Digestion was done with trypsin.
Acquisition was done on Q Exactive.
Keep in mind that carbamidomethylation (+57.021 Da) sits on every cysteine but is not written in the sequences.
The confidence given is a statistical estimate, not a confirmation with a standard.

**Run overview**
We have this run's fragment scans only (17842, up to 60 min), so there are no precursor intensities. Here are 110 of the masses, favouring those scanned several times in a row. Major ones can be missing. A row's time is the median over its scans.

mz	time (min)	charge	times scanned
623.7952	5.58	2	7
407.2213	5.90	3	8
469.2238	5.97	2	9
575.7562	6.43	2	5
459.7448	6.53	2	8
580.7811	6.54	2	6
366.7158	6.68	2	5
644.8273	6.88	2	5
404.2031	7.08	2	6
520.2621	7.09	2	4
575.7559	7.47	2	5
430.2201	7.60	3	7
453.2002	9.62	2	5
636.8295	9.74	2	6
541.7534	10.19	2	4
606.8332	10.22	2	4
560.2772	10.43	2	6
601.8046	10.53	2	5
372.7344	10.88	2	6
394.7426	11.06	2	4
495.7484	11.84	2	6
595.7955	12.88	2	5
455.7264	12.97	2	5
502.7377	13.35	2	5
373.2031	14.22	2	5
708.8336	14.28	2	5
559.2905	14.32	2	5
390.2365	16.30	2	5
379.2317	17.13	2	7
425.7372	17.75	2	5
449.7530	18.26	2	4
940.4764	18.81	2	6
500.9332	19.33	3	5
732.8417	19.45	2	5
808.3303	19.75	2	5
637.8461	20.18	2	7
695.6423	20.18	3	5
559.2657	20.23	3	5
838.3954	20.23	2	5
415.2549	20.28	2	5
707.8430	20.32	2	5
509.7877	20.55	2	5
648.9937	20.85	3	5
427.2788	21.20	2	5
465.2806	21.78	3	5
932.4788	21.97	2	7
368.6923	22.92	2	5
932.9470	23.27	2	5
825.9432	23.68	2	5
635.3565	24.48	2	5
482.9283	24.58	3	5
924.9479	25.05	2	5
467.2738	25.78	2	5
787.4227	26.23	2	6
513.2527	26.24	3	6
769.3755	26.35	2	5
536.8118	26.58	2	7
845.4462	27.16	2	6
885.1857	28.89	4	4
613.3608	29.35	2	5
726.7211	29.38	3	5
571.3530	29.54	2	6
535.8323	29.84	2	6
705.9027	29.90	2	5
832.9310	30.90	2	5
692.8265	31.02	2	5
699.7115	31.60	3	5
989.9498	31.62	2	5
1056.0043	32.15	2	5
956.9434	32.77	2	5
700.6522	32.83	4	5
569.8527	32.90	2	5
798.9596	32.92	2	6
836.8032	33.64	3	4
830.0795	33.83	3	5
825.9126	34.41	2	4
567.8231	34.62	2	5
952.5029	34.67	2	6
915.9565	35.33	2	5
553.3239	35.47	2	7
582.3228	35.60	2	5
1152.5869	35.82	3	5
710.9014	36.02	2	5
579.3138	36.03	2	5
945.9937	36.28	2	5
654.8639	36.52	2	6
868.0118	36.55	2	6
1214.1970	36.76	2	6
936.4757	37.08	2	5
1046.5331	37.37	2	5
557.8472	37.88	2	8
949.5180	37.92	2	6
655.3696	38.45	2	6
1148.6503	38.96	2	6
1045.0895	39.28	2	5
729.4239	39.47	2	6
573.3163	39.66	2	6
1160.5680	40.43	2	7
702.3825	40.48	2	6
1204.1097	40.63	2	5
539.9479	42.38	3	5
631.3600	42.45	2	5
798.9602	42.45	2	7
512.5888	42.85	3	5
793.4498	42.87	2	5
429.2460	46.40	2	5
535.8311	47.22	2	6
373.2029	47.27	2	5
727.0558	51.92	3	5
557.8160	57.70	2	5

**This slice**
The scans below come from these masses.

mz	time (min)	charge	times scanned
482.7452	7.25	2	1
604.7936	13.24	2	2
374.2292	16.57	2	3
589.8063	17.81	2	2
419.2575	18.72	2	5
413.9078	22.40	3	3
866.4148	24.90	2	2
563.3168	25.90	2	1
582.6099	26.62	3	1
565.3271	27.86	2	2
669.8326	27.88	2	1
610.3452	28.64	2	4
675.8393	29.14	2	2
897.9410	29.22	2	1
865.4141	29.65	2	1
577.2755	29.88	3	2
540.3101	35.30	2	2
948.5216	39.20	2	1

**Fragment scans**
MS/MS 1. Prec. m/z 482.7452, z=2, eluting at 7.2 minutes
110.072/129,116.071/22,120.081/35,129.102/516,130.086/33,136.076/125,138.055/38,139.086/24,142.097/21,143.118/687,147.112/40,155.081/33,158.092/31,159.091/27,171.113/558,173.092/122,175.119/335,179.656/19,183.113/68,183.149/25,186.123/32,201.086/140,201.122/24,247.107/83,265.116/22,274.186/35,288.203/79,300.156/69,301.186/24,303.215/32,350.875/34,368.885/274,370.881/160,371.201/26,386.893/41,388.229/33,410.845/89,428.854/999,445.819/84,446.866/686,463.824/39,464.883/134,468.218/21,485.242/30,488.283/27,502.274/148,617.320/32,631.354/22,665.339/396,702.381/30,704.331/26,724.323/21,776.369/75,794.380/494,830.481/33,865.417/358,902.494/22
Top hit: VAEYNNVR, probability 99%
Annotation:
175.12,y1
274.19,y2
388.23,y3
502.27,y4
665.34,y5
794.38,y6
865.42,y7
171.11,b2
300.16,b3
158.09,y1-NH3
371.20,y3-NH3
485.24,y4-NH3
776.37,y6-H2O
143.12,a2
173.09,int. AE-CO
201.09,int. AE
136.08,Imm-Y

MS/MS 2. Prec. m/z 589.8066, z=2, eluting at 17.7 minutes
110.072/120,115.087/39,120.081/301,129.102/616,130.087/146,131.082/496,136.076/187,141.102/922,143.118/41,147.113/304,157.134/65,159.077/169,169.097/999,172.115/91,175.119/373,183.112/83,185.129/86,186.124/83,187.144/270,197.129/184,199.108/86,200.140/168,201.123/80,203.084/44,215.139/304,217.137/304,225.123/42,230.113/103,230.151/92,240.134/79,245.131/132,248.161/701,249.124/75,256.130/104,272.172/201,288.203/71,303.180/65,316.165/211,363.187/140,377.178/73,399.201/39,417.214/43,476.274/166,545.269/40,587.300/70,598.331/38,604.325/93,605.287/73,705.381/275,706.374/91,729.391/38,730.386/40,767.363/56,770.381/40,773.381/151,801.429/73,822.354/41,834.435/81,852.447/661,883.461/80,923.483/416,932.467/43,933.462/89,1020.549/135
Top hit: SAPAFTQLDTK, probability 99%
Annotation:
147.11,y1
248.16,y2
363.19,y3
476.27,y4
604.33,y5
705.38,y6
852.45,y7
923.48,y8
1020.55,y9
159.08,b2
256.13,b3
129.10,y1-H2O
130.09,y1-NH3
230.15,y2-H2O
587.30,y5-NH3
834.44,y7-H2O
131.08,a2
240.13,int. APA
316.17,int. PAF
417.21,int. PAFT
545.27,int. PAFTQ
120.08,Imm-F

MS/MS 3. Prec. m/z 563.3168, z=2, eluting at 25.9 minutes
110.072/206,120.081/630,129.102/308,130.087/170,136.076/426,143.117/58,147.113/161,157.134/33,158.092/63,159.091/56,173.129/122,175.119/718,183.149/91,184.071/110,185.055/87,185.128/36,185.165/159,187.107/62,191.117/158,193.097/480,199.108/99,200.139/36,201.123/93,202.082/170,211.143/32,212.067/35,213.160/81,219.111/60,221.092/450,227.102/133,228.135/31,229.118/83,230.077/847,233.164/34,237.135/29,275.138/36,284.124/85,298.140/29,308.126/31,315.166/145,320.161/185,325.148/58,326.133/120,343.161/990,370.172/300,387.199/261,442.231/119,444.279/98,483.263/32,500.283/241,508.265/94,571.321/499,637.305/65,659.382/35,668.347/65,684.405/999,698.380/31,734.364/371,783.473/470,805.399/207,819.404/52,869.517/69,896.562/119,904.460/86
Top hit: NDLVLALPDR, probability 99%
Annotation:
175.12,y1
387.20,y3
500.28,y4
571.32,y5
684.41,y6
783.47,y7
896.56,y8
230.08,b2
343.16,b3
442.23,b4
158.09,y1-NH3
370.17,y3-NH3
212.07,b2-H2O
325.15,b3-H2O
326.13,b3-NH3
202.08,a2
315.17,a3
157.13,int. LA-CO
183.15,int. LP-CO
185.13,int. LA
185.17,int. LV-CO
201.12,int. DL-CO
211.14,int. LP
213.16,int. LV
229.12,int. DL

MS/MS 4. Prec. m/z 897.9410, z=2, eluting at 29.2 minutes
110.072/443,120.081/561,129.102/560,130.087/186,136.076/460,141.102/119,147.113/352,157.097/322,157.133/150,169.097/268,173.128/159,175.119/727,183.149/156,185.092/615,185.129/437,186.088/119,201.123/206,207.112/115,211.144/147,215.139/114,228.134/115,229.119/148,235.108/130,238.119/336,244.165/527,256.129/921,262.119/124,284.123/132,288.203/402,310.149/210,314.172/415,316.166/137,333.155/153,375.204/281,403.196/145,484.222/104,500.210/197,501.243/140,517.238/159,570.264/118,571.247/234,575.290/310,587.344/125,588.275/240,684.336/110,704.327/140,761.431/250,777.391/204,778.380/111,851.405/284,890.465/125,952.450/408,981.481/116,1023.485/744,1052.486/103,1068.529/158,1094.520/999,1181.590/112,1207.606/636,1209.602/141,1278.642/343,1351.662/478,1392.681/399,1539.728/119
Top hit: SPAFNALAATFESQNAR, probability 99%
Annotation:
175.12,y1
575.29,y5
704.33,y6
851.41,y7
952.45,y8
1023.49,y9
1094.52,y10
1207.61,y11
1278.64,y12
1392.68,y13
185.09,b2
256.13,b3
403.20,b4
517.24,b5
588.28,b6
238.12,b3-H2O
500.21,b5-NH3
570.26,b6-H2O
571.25,b6-NH3
684.34,b7-NH3
157.10,a2
228.13,a3
375.20,a4
141.10,int. PA-CO
157.13,int. AL-CO
169.10,int. PA
185.13,int. AL
186.09,int. NA
262.12,int. FN
316.17,int. PAF
333.16,int. AFN
501.24,int. PAFNA
120.08,Imm-F

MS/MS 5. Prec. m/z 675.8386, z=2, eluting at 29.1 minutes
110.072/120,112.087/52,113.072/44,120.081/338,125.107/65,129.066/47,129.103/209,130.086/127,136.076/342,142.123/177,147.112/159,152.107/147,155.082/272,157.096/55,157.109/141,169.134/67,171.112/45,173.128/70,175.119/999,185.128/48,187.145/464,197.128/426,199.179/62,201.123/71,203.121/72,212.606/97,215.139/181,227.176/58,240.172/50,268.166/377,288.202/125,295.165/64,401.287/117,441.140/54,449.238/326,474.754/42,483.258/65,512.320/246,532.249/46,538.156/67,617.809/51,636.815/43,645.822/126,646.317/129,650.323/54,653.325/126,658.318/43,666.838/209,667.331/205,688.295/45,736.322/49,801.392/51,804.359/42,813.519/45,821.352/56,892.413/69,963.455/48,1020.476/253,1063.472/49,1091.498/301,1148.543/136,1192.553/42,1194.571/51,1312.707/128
Top hit: no reliable match

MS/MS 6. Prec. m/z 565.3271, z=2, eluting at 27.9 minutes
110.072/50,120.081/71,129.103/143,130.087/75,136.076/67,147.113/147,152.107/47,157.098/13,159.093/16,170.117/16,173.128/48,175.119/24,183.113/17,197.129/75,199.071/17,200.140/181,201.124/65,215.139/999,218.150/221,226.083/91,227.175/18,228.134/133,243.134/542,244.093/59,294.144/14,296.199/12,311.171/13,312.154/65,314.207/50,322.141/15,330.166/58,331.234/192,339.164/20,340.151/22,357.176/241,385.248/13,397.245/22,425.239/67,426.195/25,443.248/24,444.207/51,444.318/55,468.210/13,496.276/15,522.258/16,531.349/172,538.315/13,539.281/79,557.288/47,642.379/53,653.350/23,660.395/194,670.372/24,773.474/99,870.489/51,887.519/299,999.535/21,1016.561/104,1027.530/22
Top hit: IENLESLLAK, probability 99%
Annotation:
147.11,y1
218.15,y2
331.23,y3
444.32,y4
531.35,y5
660.40,y6
773.47,y7
887.52,y8
1016.56,y9
243.13,b2
357.18,b3
129.10,y1-H2O
130.09,y1-NH3
200.14,y2-H2O
201.12,y2-NH3
314.21,y3-NH3
642.38,y6-H2O
870.49,y8-NH3
999.54,y9-NH3
339.16,b3-H2O
340.15,b3-NH3
215.14,a2
226.08,int. EN-H2O
227.18,int. LL
228.13,int. NL
244.09,int. EN
312.15,int. LES-H2O
330.17,int. LES
443.25,int. LESL
444.21,int. NLES

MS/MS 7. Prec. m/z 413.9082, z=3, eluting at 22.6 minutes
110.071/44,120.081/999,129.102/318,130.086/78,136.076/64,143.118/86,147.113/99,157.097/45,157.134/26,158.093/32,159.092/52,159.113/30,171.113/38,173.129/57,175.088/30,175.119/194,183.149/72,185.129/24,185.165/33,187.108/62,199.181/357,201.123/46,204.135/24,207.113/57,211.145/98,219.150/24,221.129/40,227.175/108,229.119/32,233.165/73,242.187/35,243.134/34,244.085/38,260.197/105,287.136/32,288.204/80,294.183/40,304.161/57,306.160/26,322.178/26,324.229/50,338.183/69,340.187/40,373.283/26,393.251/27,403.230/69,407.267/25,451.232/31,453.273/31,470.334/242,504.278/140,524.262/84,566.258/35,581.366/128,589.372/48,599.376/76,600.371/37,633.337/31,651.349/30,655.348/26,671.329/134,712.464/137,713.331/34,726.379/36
Top hit: KLVTFFTVER, probability 99%
Annotation:
175.12,y1
304.16,y2
403.23,y3
504.28,y4
651.35,y5
242.19,b2
589.37,b5
158.09,y1-NH3
287.14,y2-NH3
633.34,y5-H2O
324.23,b3-NH3
120.08,Imm-F

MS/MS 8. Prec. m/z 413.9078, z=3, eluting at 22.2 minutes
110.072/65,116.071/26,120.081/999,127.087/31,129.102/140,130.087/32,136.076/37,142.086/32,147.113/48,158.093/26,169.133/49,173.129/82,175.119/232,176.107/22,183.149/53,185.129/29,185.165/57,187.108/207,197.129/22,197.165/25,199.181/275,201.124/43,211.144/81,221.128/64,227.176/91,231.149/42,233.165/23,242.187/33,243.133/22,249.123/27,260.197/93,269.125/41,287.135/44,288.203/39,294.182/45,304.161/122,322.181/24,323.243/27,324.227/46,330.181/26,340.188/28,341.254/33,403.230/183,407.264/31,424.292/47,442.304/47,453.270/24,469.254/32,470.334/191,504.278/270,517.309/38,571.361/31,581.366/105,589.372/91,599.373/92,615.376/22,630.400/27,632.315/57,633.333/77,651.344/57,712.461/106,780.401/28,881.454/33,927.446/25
Same precursor as scan 7 and at about the same time. Shared peaks include scan 7's b2, b5, y1, y2, y3, y4 and y5.
Top hit: KLVTFFTVER, probability 99%
Annotation:
175.12,y1
304.16,y2
403.23,y3
504.28,y4
651.34,y5
242.19,b2
341.25,b3
442.30,b4
589.37,b5
158.09,y1-NH3
287.14,y2-NH3
633.33,y5-H2O
780.40,y6-H2O
881.45,y7-H2O
323.24,b3-H2O
324.23,b3-NH3
424.29,b4-H2O
571.36,b5-H2O
173.13,int. VT-CO
201.12,int. VT
221.13,int. TF-CO
249.12,int. TF
120.08,Imm-F

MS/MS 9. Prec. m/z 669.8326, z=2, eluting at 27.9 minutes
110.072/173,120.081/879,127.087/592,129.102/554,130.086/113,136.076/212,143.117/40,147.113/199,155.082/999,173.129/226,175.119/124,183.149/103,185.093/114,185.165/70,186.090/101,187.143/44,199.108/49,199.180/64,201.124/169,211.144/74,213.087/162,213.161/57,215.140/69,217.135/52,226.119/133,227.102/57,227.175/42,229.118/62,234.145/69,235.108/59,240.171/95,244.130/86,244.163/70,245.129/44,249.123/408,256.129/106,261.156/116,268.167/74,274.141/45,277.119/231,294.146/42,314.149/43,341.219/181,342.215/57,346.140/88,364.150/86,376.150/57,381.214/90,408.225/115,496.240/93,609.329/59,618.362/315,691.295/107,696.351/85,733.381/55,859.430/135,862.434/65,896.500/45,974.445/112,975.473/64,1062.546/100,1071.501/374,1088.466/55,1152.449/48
Top hit: GPLPDYSLDFSK, probability 99%
Annotation:
147.11,y1
234.15,y2
381.21,y3
496.24,y4
609.33,y5
696.35,y6
859.43,y7
974.45,y8
1071.50,y9
155.08,b2
268.17,b3
129.10,y1-H2O
130.09,y1-NH3
127.09,a2
240.17,a3
173.13,int. SL-CO
183.15,int. PL-CO
185.09,int. PD-CO
201.12,int. SL
211.14,int. PL
213.09,int. PD
229.12,int. LD
235.11,int. FS
376.15,int. PDY
691.30,int. PDYSLD
120.08,Imm-F
136.08,Imm-Y

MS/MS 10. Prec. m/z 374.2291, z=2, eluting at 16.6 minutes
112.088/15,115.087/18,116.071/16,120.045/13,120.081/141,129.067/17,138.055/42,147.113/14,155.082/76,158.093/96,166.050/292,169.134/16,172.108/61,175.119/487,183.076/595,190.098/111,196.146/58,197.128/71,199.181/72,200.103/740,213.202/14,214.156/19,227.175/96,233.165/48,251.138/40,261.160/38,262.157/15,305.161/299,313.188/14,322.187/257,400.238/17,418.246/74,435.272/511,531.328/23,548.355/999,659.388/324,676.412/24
Top hit: AAGLFLR, probability 85%; AAGLLFR, probability 5%
Annotation, assuming the first:
175.12,y1
435.27,y3
548.36,y4
676.41,y6
200.10,b3
313.19,b4
158.09,y1-NH3
418.25,y3-NH3
531.33,y4-NH3
659.39,y6-NH3
115.09,a2
172.11,a3
129.07,int. AG
233.17,int. LF-CO
261.16,int. LF
112.09,Imm-R-NH3
120.08,Imm-F

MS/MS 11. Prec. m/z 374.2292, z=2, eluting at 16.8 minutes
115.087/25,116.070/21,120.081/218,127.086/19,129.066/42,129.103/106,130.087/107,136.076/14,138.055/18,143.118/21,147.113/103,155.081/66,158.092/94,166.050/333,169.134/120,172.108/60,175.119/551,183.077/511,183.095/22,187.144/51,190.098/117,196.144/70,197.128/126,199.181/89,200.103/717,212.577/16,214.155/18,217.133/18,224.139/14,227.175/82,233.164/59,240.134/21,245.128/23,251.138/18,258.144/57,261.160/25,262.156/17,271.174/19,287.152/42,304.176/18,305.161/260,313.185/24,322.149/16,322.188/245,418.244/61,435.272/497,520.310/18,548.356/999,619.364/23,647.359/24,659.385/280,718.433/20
Top hit: AAGLFLR, probability 35%
Annotation:
175.12,y1
435.27,y3
548.36,y4
200.10,b3
313.19,b4
158.09,y1-NH3
271.17,y2-NH3
418.24,y3-NH3
659.39,y6-NH3
115.09,a2
172.11,a3
129.07,int. AG
233.16,int. LF-CO
261.16,int. LF
120.08,Imm-F

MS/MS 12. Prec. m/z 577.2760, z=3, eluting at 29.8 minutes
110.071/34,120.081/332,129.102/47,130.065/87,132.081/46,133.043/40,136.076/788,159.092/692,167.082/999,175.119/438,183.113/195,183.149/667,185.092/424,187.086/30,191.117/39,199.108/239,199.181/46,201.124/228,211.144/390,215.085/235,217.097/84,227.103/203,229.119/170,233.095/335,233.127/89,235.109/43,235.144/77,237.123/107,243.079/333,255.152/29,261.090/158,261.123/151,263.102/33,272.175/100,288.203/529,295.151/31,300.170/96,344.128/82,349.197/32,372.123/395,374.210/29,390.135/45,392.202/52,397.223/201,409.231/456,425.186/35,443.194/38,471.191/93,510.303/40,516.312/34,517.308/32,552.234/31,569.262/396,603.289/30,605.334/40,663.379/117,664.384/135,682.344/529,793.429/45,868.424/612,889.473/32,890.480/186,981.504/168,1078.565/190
Top hit: EMEVYPLWLCPHR, probability 99%
Annotation:
175.12,y1
409.23,y3
569.26,y4
682.34,y5
868.42,y6
981.50,y7
1078.57,y8
261.09,b2
390.14,b3
295.15,y2-NH3
392.20,y3-NH3
552.23,y4-NH3
243.08,b2-H2O
372.12,b3-H2O
471.19,b4-H2O
233.10,a2
183.15,int. PL-CO
201.12,int. EV-CO
211.14,int. PL
229.12,int. EV
233.13,int. YP-CO
261.12,int. YP
272.18,int. LW-CO
300.17,int. LW
374.21,int. YPL
397.22,int. PLW
110.07,Imm-H
133.04,Imm-C(cam)
136.08,Imm-Y
159.09,Imm-W

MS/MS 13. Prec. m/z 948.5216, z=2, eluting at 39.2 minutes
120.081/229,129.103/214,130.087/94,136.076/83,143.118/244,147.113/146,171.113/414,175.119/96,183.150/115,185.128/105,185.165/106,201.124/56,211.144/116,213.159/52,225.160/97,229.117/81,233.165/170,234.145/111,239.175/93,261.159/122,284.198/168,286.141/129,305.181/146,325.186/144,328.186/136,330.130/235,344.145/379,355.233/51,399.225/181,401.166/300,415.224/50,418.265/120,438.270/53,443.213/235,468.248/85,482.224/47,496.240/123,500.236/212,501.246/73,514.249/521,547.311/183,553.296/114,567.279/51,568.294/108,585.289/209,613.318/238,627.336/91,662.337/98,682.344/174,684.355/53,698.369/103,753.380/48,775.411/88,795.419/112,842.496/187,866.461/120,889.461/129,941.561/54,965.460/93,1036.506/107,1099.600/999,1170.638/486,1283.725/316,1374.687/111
Top hit: AVIDDVLAPLNLDEIASK, probability 99%
Annotation:
147.11,y1
234.15,y2
305.18,y3
418.27,y4
547.31,y5
662.34,y6
775.41,y7
889.46,y8
1099.60,y10
1170.64,y11
1283.73,y12
171.11,b2
284.20,b3
399.23,b4
514.25,b5
613.32,b6
129.10,y1-H2O
130.09,y1-NH3
496.24,b5-H2O
143.12,a2
183.15,int. PL-CO
185.13,int. LA
185.17,int. VI-CO
201.12,int. ID-CO
211.14,int. PL
213.16,int. VI
229.12,int. ID
325.19,int. PLN
328.19,int. VID
330.13,int. DDV
344.15,int. IDD
438.27,int. PLNL
443.21,int. VIDD
553.30,int. PLNLD
682.34,int. PLNLDE

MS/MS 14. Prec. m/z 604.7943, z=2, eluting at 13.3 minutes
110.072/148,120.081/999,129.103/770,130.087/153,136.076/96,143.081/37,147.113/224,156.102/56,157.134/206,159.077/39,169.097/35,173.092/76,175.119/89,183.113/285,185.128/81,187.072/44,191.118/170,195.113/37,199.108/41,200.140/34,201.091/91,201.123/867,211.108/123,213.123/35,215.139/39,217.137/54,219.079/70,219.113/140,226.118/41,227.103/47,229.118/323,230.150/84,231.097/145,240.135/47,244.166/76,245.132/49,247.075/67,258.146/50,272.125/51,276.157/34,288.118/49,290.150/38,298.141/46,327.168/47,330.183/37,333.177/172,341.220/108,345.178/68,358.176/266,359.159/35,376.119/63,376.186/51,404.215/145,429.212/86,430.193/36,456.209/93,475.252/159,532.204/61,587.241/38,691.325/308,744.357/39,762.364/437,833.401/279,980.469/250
Top hit: EVFAASEAAGEK, probability 99%
Annotation:
147.11,y1
276.16,y2
333.18,y3
404.22,y4
475.25,y5
691.33,y7
762.36,y8
833.40,y9
980.47,y10
229.12,b2
376.19,b3
129.10,y1-H2O
130.09,y1-NH3
258.15,y2-H2O
744.36,y8-H2O
211.11,b2-H2O
358.18,b3-H2O
429.21,b4-H2O
201.12,a2
143.08,int. AA
159.08,int. AS
187.07,int. GE
191.12,int. FA-CO
219.11,int. FA
272.13,int. EAA
288.12,int. ASE
290.15,int. FAA
359.16,int. AASE
120.08,Imm-F

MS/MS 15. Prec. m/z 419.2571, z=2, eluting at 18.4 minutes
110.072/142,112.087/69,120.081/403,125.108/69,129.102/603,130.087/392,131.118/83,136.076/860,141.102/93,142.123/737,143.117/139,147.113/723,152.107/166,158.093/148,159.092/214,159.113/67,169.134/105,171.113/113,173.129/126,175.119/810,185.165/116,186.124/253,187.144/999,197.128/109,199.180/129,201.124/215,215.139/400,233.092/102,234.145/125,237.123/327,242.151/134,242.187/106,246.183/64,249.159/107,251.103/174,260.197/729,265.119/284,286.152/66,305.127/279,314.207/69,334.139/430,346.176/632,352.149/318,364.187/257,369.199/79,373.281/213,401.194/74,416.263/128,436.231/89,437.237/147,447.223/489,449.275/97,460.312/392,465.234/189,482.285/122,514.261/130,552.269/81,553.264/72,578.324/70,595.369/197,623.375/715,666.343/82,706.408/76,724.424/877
Top hit: ITYSLIK, probability 99%
Annotation:
147.11,y1
260.20,y2
373.28,y3
460.31,y4
623.38,y5
724.42,y6
215.14,b2
465.23,b4
578.32,b5
129.10,y1-H2O
130.09,y1-NH3
242.19,y2-H2O
706.41,y6-H2O
197.13,b2-H2O
447.22,b4-H2O
187.14,a2
437.24,a4
173.13,int. SL-CO
201.12,int. SL
233.09,int. YS-H2O
237.12,int. TY-CO
251.10,int. YS
265.12,int. TY
314.21,int. SLI
334.14,int. TYS-H2O
346.18,int. YSL-H2O
352.15,int. TYS
364.19,int. YSL
136.08,Imm-Y

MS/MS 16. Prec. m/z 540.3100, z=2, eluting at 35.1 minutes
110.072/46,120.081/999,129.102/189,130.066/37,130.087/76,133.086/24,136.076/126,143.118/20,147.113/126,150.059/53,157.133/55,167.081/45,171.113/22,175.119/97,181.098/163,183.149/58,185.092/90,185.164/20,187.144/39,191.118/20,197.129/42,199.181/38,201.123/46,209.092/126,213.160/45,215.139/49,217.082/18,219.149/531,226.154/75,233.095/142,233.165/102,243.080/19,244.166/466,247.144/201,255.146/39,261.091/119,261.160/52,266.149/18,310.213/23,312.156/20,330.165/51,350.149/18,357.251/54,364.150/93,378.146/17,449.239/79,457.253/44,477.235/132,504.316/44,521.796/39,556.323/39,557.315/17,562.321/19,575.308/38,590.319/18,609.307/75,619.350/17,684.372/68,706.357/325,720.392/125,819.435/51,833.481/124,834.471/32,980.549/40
Top hit: VFITDFLPK, probability 99%
Annotation:
147.11,y1
244.17,y2
357.25,y3
504.32,y4
619.35,y5
720.39,y6
833.48,y7
980.55,y8
247.14,b2
129.10,y1-H2O
130.09,y1-NH3
226.15,y2-H2O
219.15,a2
187.14,int. IT-CO
197.13,int. IT-H2O
215.14,int. IT
217.08,int. TD
233.17,int. FI-CO
261.16,int. FI
312.16,int. ITD-H2O
330.17,int. ITD
364.15,int. TDF
477.24,int. FITD
120.08,Imm-F

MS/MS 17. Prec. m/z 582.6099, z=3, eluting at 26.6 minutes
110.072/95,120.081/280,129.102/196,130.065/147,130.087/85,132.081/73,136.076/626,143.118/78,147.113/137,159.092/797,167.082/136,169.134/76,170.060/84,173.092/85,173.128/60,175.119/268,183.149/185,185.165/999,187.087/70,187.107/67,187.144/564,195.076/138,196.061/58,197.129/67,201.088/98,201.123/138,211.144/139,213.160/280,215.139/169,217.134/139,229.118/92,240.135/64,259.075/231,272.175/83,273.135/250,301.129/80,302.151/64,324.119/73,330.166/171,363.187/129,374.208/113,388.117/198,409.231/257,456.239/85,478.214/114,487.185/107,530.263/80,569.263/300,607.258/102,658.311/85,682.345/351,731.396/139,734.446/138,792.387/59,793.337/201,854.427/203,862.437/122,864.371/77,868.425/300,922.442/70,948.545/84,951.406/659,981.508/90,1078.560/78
Compared with scan 12, the neutral mass is about 16.00 Da heavier. Shared peaks include that scan's y1, y3, y4, y5, y6, y7 and y8.
Top hit: EM(+15.99)EVYPLWLCPHR, probability 99%
Annotation:
175.12,y1
409.23,y3
569.26,y4
682.35,y5
868.43,y6
981.51,y7
1078.56,y8
259.08,b2-H2O
388.12,b3-H2O
487.19,b4-H2O
374.21,int. YPL
110.07,Imm-H
136.08,Imm-Y
159.09,Imm-W

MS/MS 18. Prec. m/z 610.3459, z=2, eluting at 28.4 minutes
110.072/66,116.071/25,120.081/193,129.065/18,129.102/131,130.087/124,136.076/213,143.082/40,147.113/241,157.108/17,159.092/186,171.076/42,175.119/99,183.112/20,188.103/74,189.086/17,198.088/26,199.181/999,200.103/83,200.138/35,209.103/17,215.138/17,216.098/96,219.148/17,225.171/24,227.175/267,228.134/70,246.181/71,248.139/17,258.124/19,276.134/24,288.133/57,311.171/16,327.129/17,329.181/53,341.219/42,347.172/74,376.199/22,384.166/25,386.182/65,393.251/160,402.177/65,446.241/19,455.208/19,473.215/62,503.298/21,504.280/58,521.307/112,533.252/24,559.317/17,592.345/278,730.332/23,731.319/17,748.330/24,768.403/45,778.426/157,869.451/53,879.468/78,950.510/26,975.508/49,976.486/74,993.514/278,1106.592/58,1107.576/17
Top hit: ILNTWAQFVK, probability 99%
Annotation:
147.11,y1
246.18,y2
393.25,y3
521.31,y4
592.35,y5
778.43,y6
879.47,y7
993.51,y8
1106.59,y9
227.18,b2
341.22,b3
129.10,y1-H2O
130.09,y1-NH3
503.30,y4-H2O
504.28,y4-NH3
975.51,y8-H2O
976.49,y8-NH3
199.18,a2
188.10,int. NT-CO
198.09,int. NT-H2O
200.10,int. AQ
200.14,int. LN-CO
216.10,int. NT
228.13,int. LN
248.14,int. QF-CO
258.12,int. WA
276.13,int. QF
288.13,int. TW
311.17,int. LNT-H2O
329.18,int. LNT
347.17,int. AQF
384.17,int. NTW-H2O
386.18,int. WAQ
402.18,int. NTW
446.24,int. AQFV
473.22,int. NTWA
533.25,int. WAQF
120.08,Imm-F
159.09,Imm-W

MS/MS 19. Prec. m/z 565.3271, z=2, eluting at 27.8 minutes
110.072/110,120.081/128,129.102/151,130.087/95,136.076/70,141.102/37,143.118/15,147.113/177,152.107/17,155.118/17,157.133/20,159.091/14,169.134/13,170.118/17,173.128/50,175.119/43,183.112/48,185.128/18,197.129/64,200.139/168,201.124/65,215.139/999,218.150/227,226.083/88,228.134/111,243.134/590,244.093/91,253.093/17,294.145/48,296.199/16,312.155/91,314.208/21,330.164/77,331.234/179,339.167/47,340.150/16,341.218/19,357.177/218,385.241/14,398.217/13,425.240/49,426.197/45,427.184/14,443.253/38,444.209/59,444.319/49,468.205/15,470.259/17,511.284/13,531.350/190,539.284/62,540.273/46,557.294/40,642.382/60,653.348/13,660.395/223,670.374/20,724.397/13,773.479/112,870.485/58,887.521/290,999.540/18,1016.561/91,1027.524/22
Same precursor as scan 6 and at about the same time. Recurring here: scan 6's y2, y3, y4, y5, y6, y7, y8 and y9.
Top hit: IENLESLLAK, probability 99%
Annotation:
147.11,y1
218.15,y2
331.23,y3
444.32,y4
531.35,y5
660.40,y6
773.48,y7
887.52,y8
1016.56,y9
243.13,b2
357.18,b3
470.26,b4
129.10,y1-H2O
130.09,y1-NH3
200.14,y2-H2O
201.12,y2-NH3
314.21,y3-NH3
642.38,y6-H2O
870.49,y8-NH3
999.54,y9-NH3
339.17,b3-H2O
340.15,b3-NH3
215.14,a2
157.13,int. LA-CO
185.13,int. LA
226.08,int. EN-H2O
228.13,int. NL
244.09,int. EN
312.16,int. LES-H2O
330.16,int. LES
443.25,int. LESL
444.21,int. NLES

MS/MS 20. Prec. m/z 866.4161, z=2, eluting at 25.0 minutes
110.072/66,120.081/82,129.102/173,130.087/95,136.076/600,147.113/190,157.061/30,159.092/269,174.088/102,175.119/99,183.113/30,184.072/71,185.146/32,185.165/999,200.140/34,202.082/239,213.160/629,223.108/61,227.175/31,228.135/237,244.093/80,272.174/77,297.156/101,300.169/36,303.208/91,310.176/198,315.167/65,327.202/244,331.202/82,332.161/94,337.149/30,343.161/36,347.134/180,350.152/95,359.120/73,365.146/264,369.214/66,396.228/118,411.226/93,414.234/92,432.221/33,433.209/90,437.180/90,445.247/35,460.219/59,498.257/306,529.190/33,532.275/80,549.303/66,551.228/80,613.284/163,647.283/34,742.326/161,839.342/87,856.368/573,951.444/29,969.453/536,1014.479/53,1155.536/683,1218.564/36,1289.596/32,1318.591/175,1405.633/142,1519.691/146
Top hit: not identified

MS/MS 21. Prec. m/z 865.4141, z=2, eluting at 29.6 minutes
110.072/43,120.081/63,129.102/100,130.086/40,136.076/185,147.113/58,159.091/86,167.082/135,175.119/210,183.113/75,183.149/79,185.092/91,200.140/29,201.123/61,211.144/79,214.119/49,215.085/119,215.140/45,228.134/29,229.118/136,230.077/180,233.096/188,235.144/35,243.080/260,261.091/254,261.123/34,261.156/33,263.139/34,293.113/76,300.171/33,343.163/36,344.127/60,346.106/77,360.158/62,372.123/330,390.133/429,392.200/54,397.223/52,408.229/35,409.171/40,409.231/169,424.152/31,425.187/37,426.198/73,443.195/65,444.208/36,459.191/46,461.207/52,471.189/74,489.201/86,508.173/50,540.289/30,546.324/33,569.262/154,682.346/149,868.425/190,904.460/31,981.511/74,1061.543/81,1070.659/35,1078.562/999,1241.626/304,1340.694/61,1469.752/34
The same neutral mass as scan 12, in a different charge state and at about the same time. Recurring here: that scan's b3, y1, y3, y4, y5, y6, y7 and y8.
Top hit: EMEVYPLWLCPHR, probability 99%
Annotation:
175.12,y1
409.23,y3
569.26,y4
682.35,y5
868.43,y6
981.51,y7
1078.56,y8
1241.63,y9
1340.69,y10
261.09,b2
390.13,b3
489.20,b4
1061.54,y8-NH3
243.08,b2-H2O
372.12,b3-H2O
471.19,b4-H2O
233.10,a2
461.21,a4
183.15,int. PL-CO
201.12,int. EV-CO
211.14,int. PL
229.12,int. EV
235.14,int. VY-CO
261.12,int. YP
263.14,int. VY
300.17,int. LW
360.16,int. MEV
397.22,int. PLW
110.07,Imm-H
136.08,Imm-Y
159.09,Imm-W

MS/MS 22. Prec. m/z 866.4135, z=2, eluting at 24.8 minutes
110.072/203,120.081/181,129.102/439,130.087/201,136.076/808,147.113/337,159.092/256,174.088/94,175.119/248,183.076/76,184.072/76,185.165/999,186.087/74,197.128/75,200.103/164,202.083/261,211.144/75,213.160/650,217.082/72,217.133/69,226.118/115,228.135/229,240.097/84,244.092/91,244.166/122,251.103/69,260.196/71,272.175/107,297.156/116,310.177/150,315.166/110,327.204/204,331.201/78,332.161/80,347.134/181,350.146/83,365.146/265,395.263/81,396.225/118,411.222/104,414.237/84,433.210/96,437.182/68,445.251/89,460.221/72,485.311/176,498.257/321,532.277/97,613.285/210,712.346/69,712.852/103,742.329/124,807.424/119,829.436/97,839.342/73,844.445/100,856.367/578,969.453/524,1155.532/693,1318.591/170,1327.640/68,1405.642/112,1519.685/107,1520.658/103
Top hit: no reliable match

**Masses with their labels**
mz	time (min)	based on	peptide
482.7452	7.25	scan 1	VAEYNNVR
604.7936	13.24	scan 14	EVFAASEAAGEK
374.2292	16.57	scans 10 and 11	AAGLFLR
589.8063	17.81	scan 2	SAPAFTQLDTK
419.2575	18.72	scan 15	ITYSLIK
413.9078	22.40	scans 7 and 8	KLVTFFTVER
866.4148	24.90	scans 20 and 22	unassigned
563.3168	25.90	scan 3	NDLVLALPDR
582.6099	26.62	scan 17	EM(+15.99)EVYPLWLCPHR
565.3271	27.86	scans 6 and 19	IENLESLLAK
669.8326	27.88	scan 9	GPLPDYSLDFSK
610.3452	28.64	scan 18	ILNTWAQFVK
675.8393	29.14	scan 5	unassigned
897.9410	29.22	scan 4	SPAFNALAATFESQNAR
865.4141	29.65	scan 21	EMEVYPLWLCPHR
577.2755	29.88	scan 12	EMEVYPLWLCPHR
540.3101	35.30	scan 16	VFITDFLPK
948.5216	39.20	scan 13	AVIDDVLAPLNLDEIASK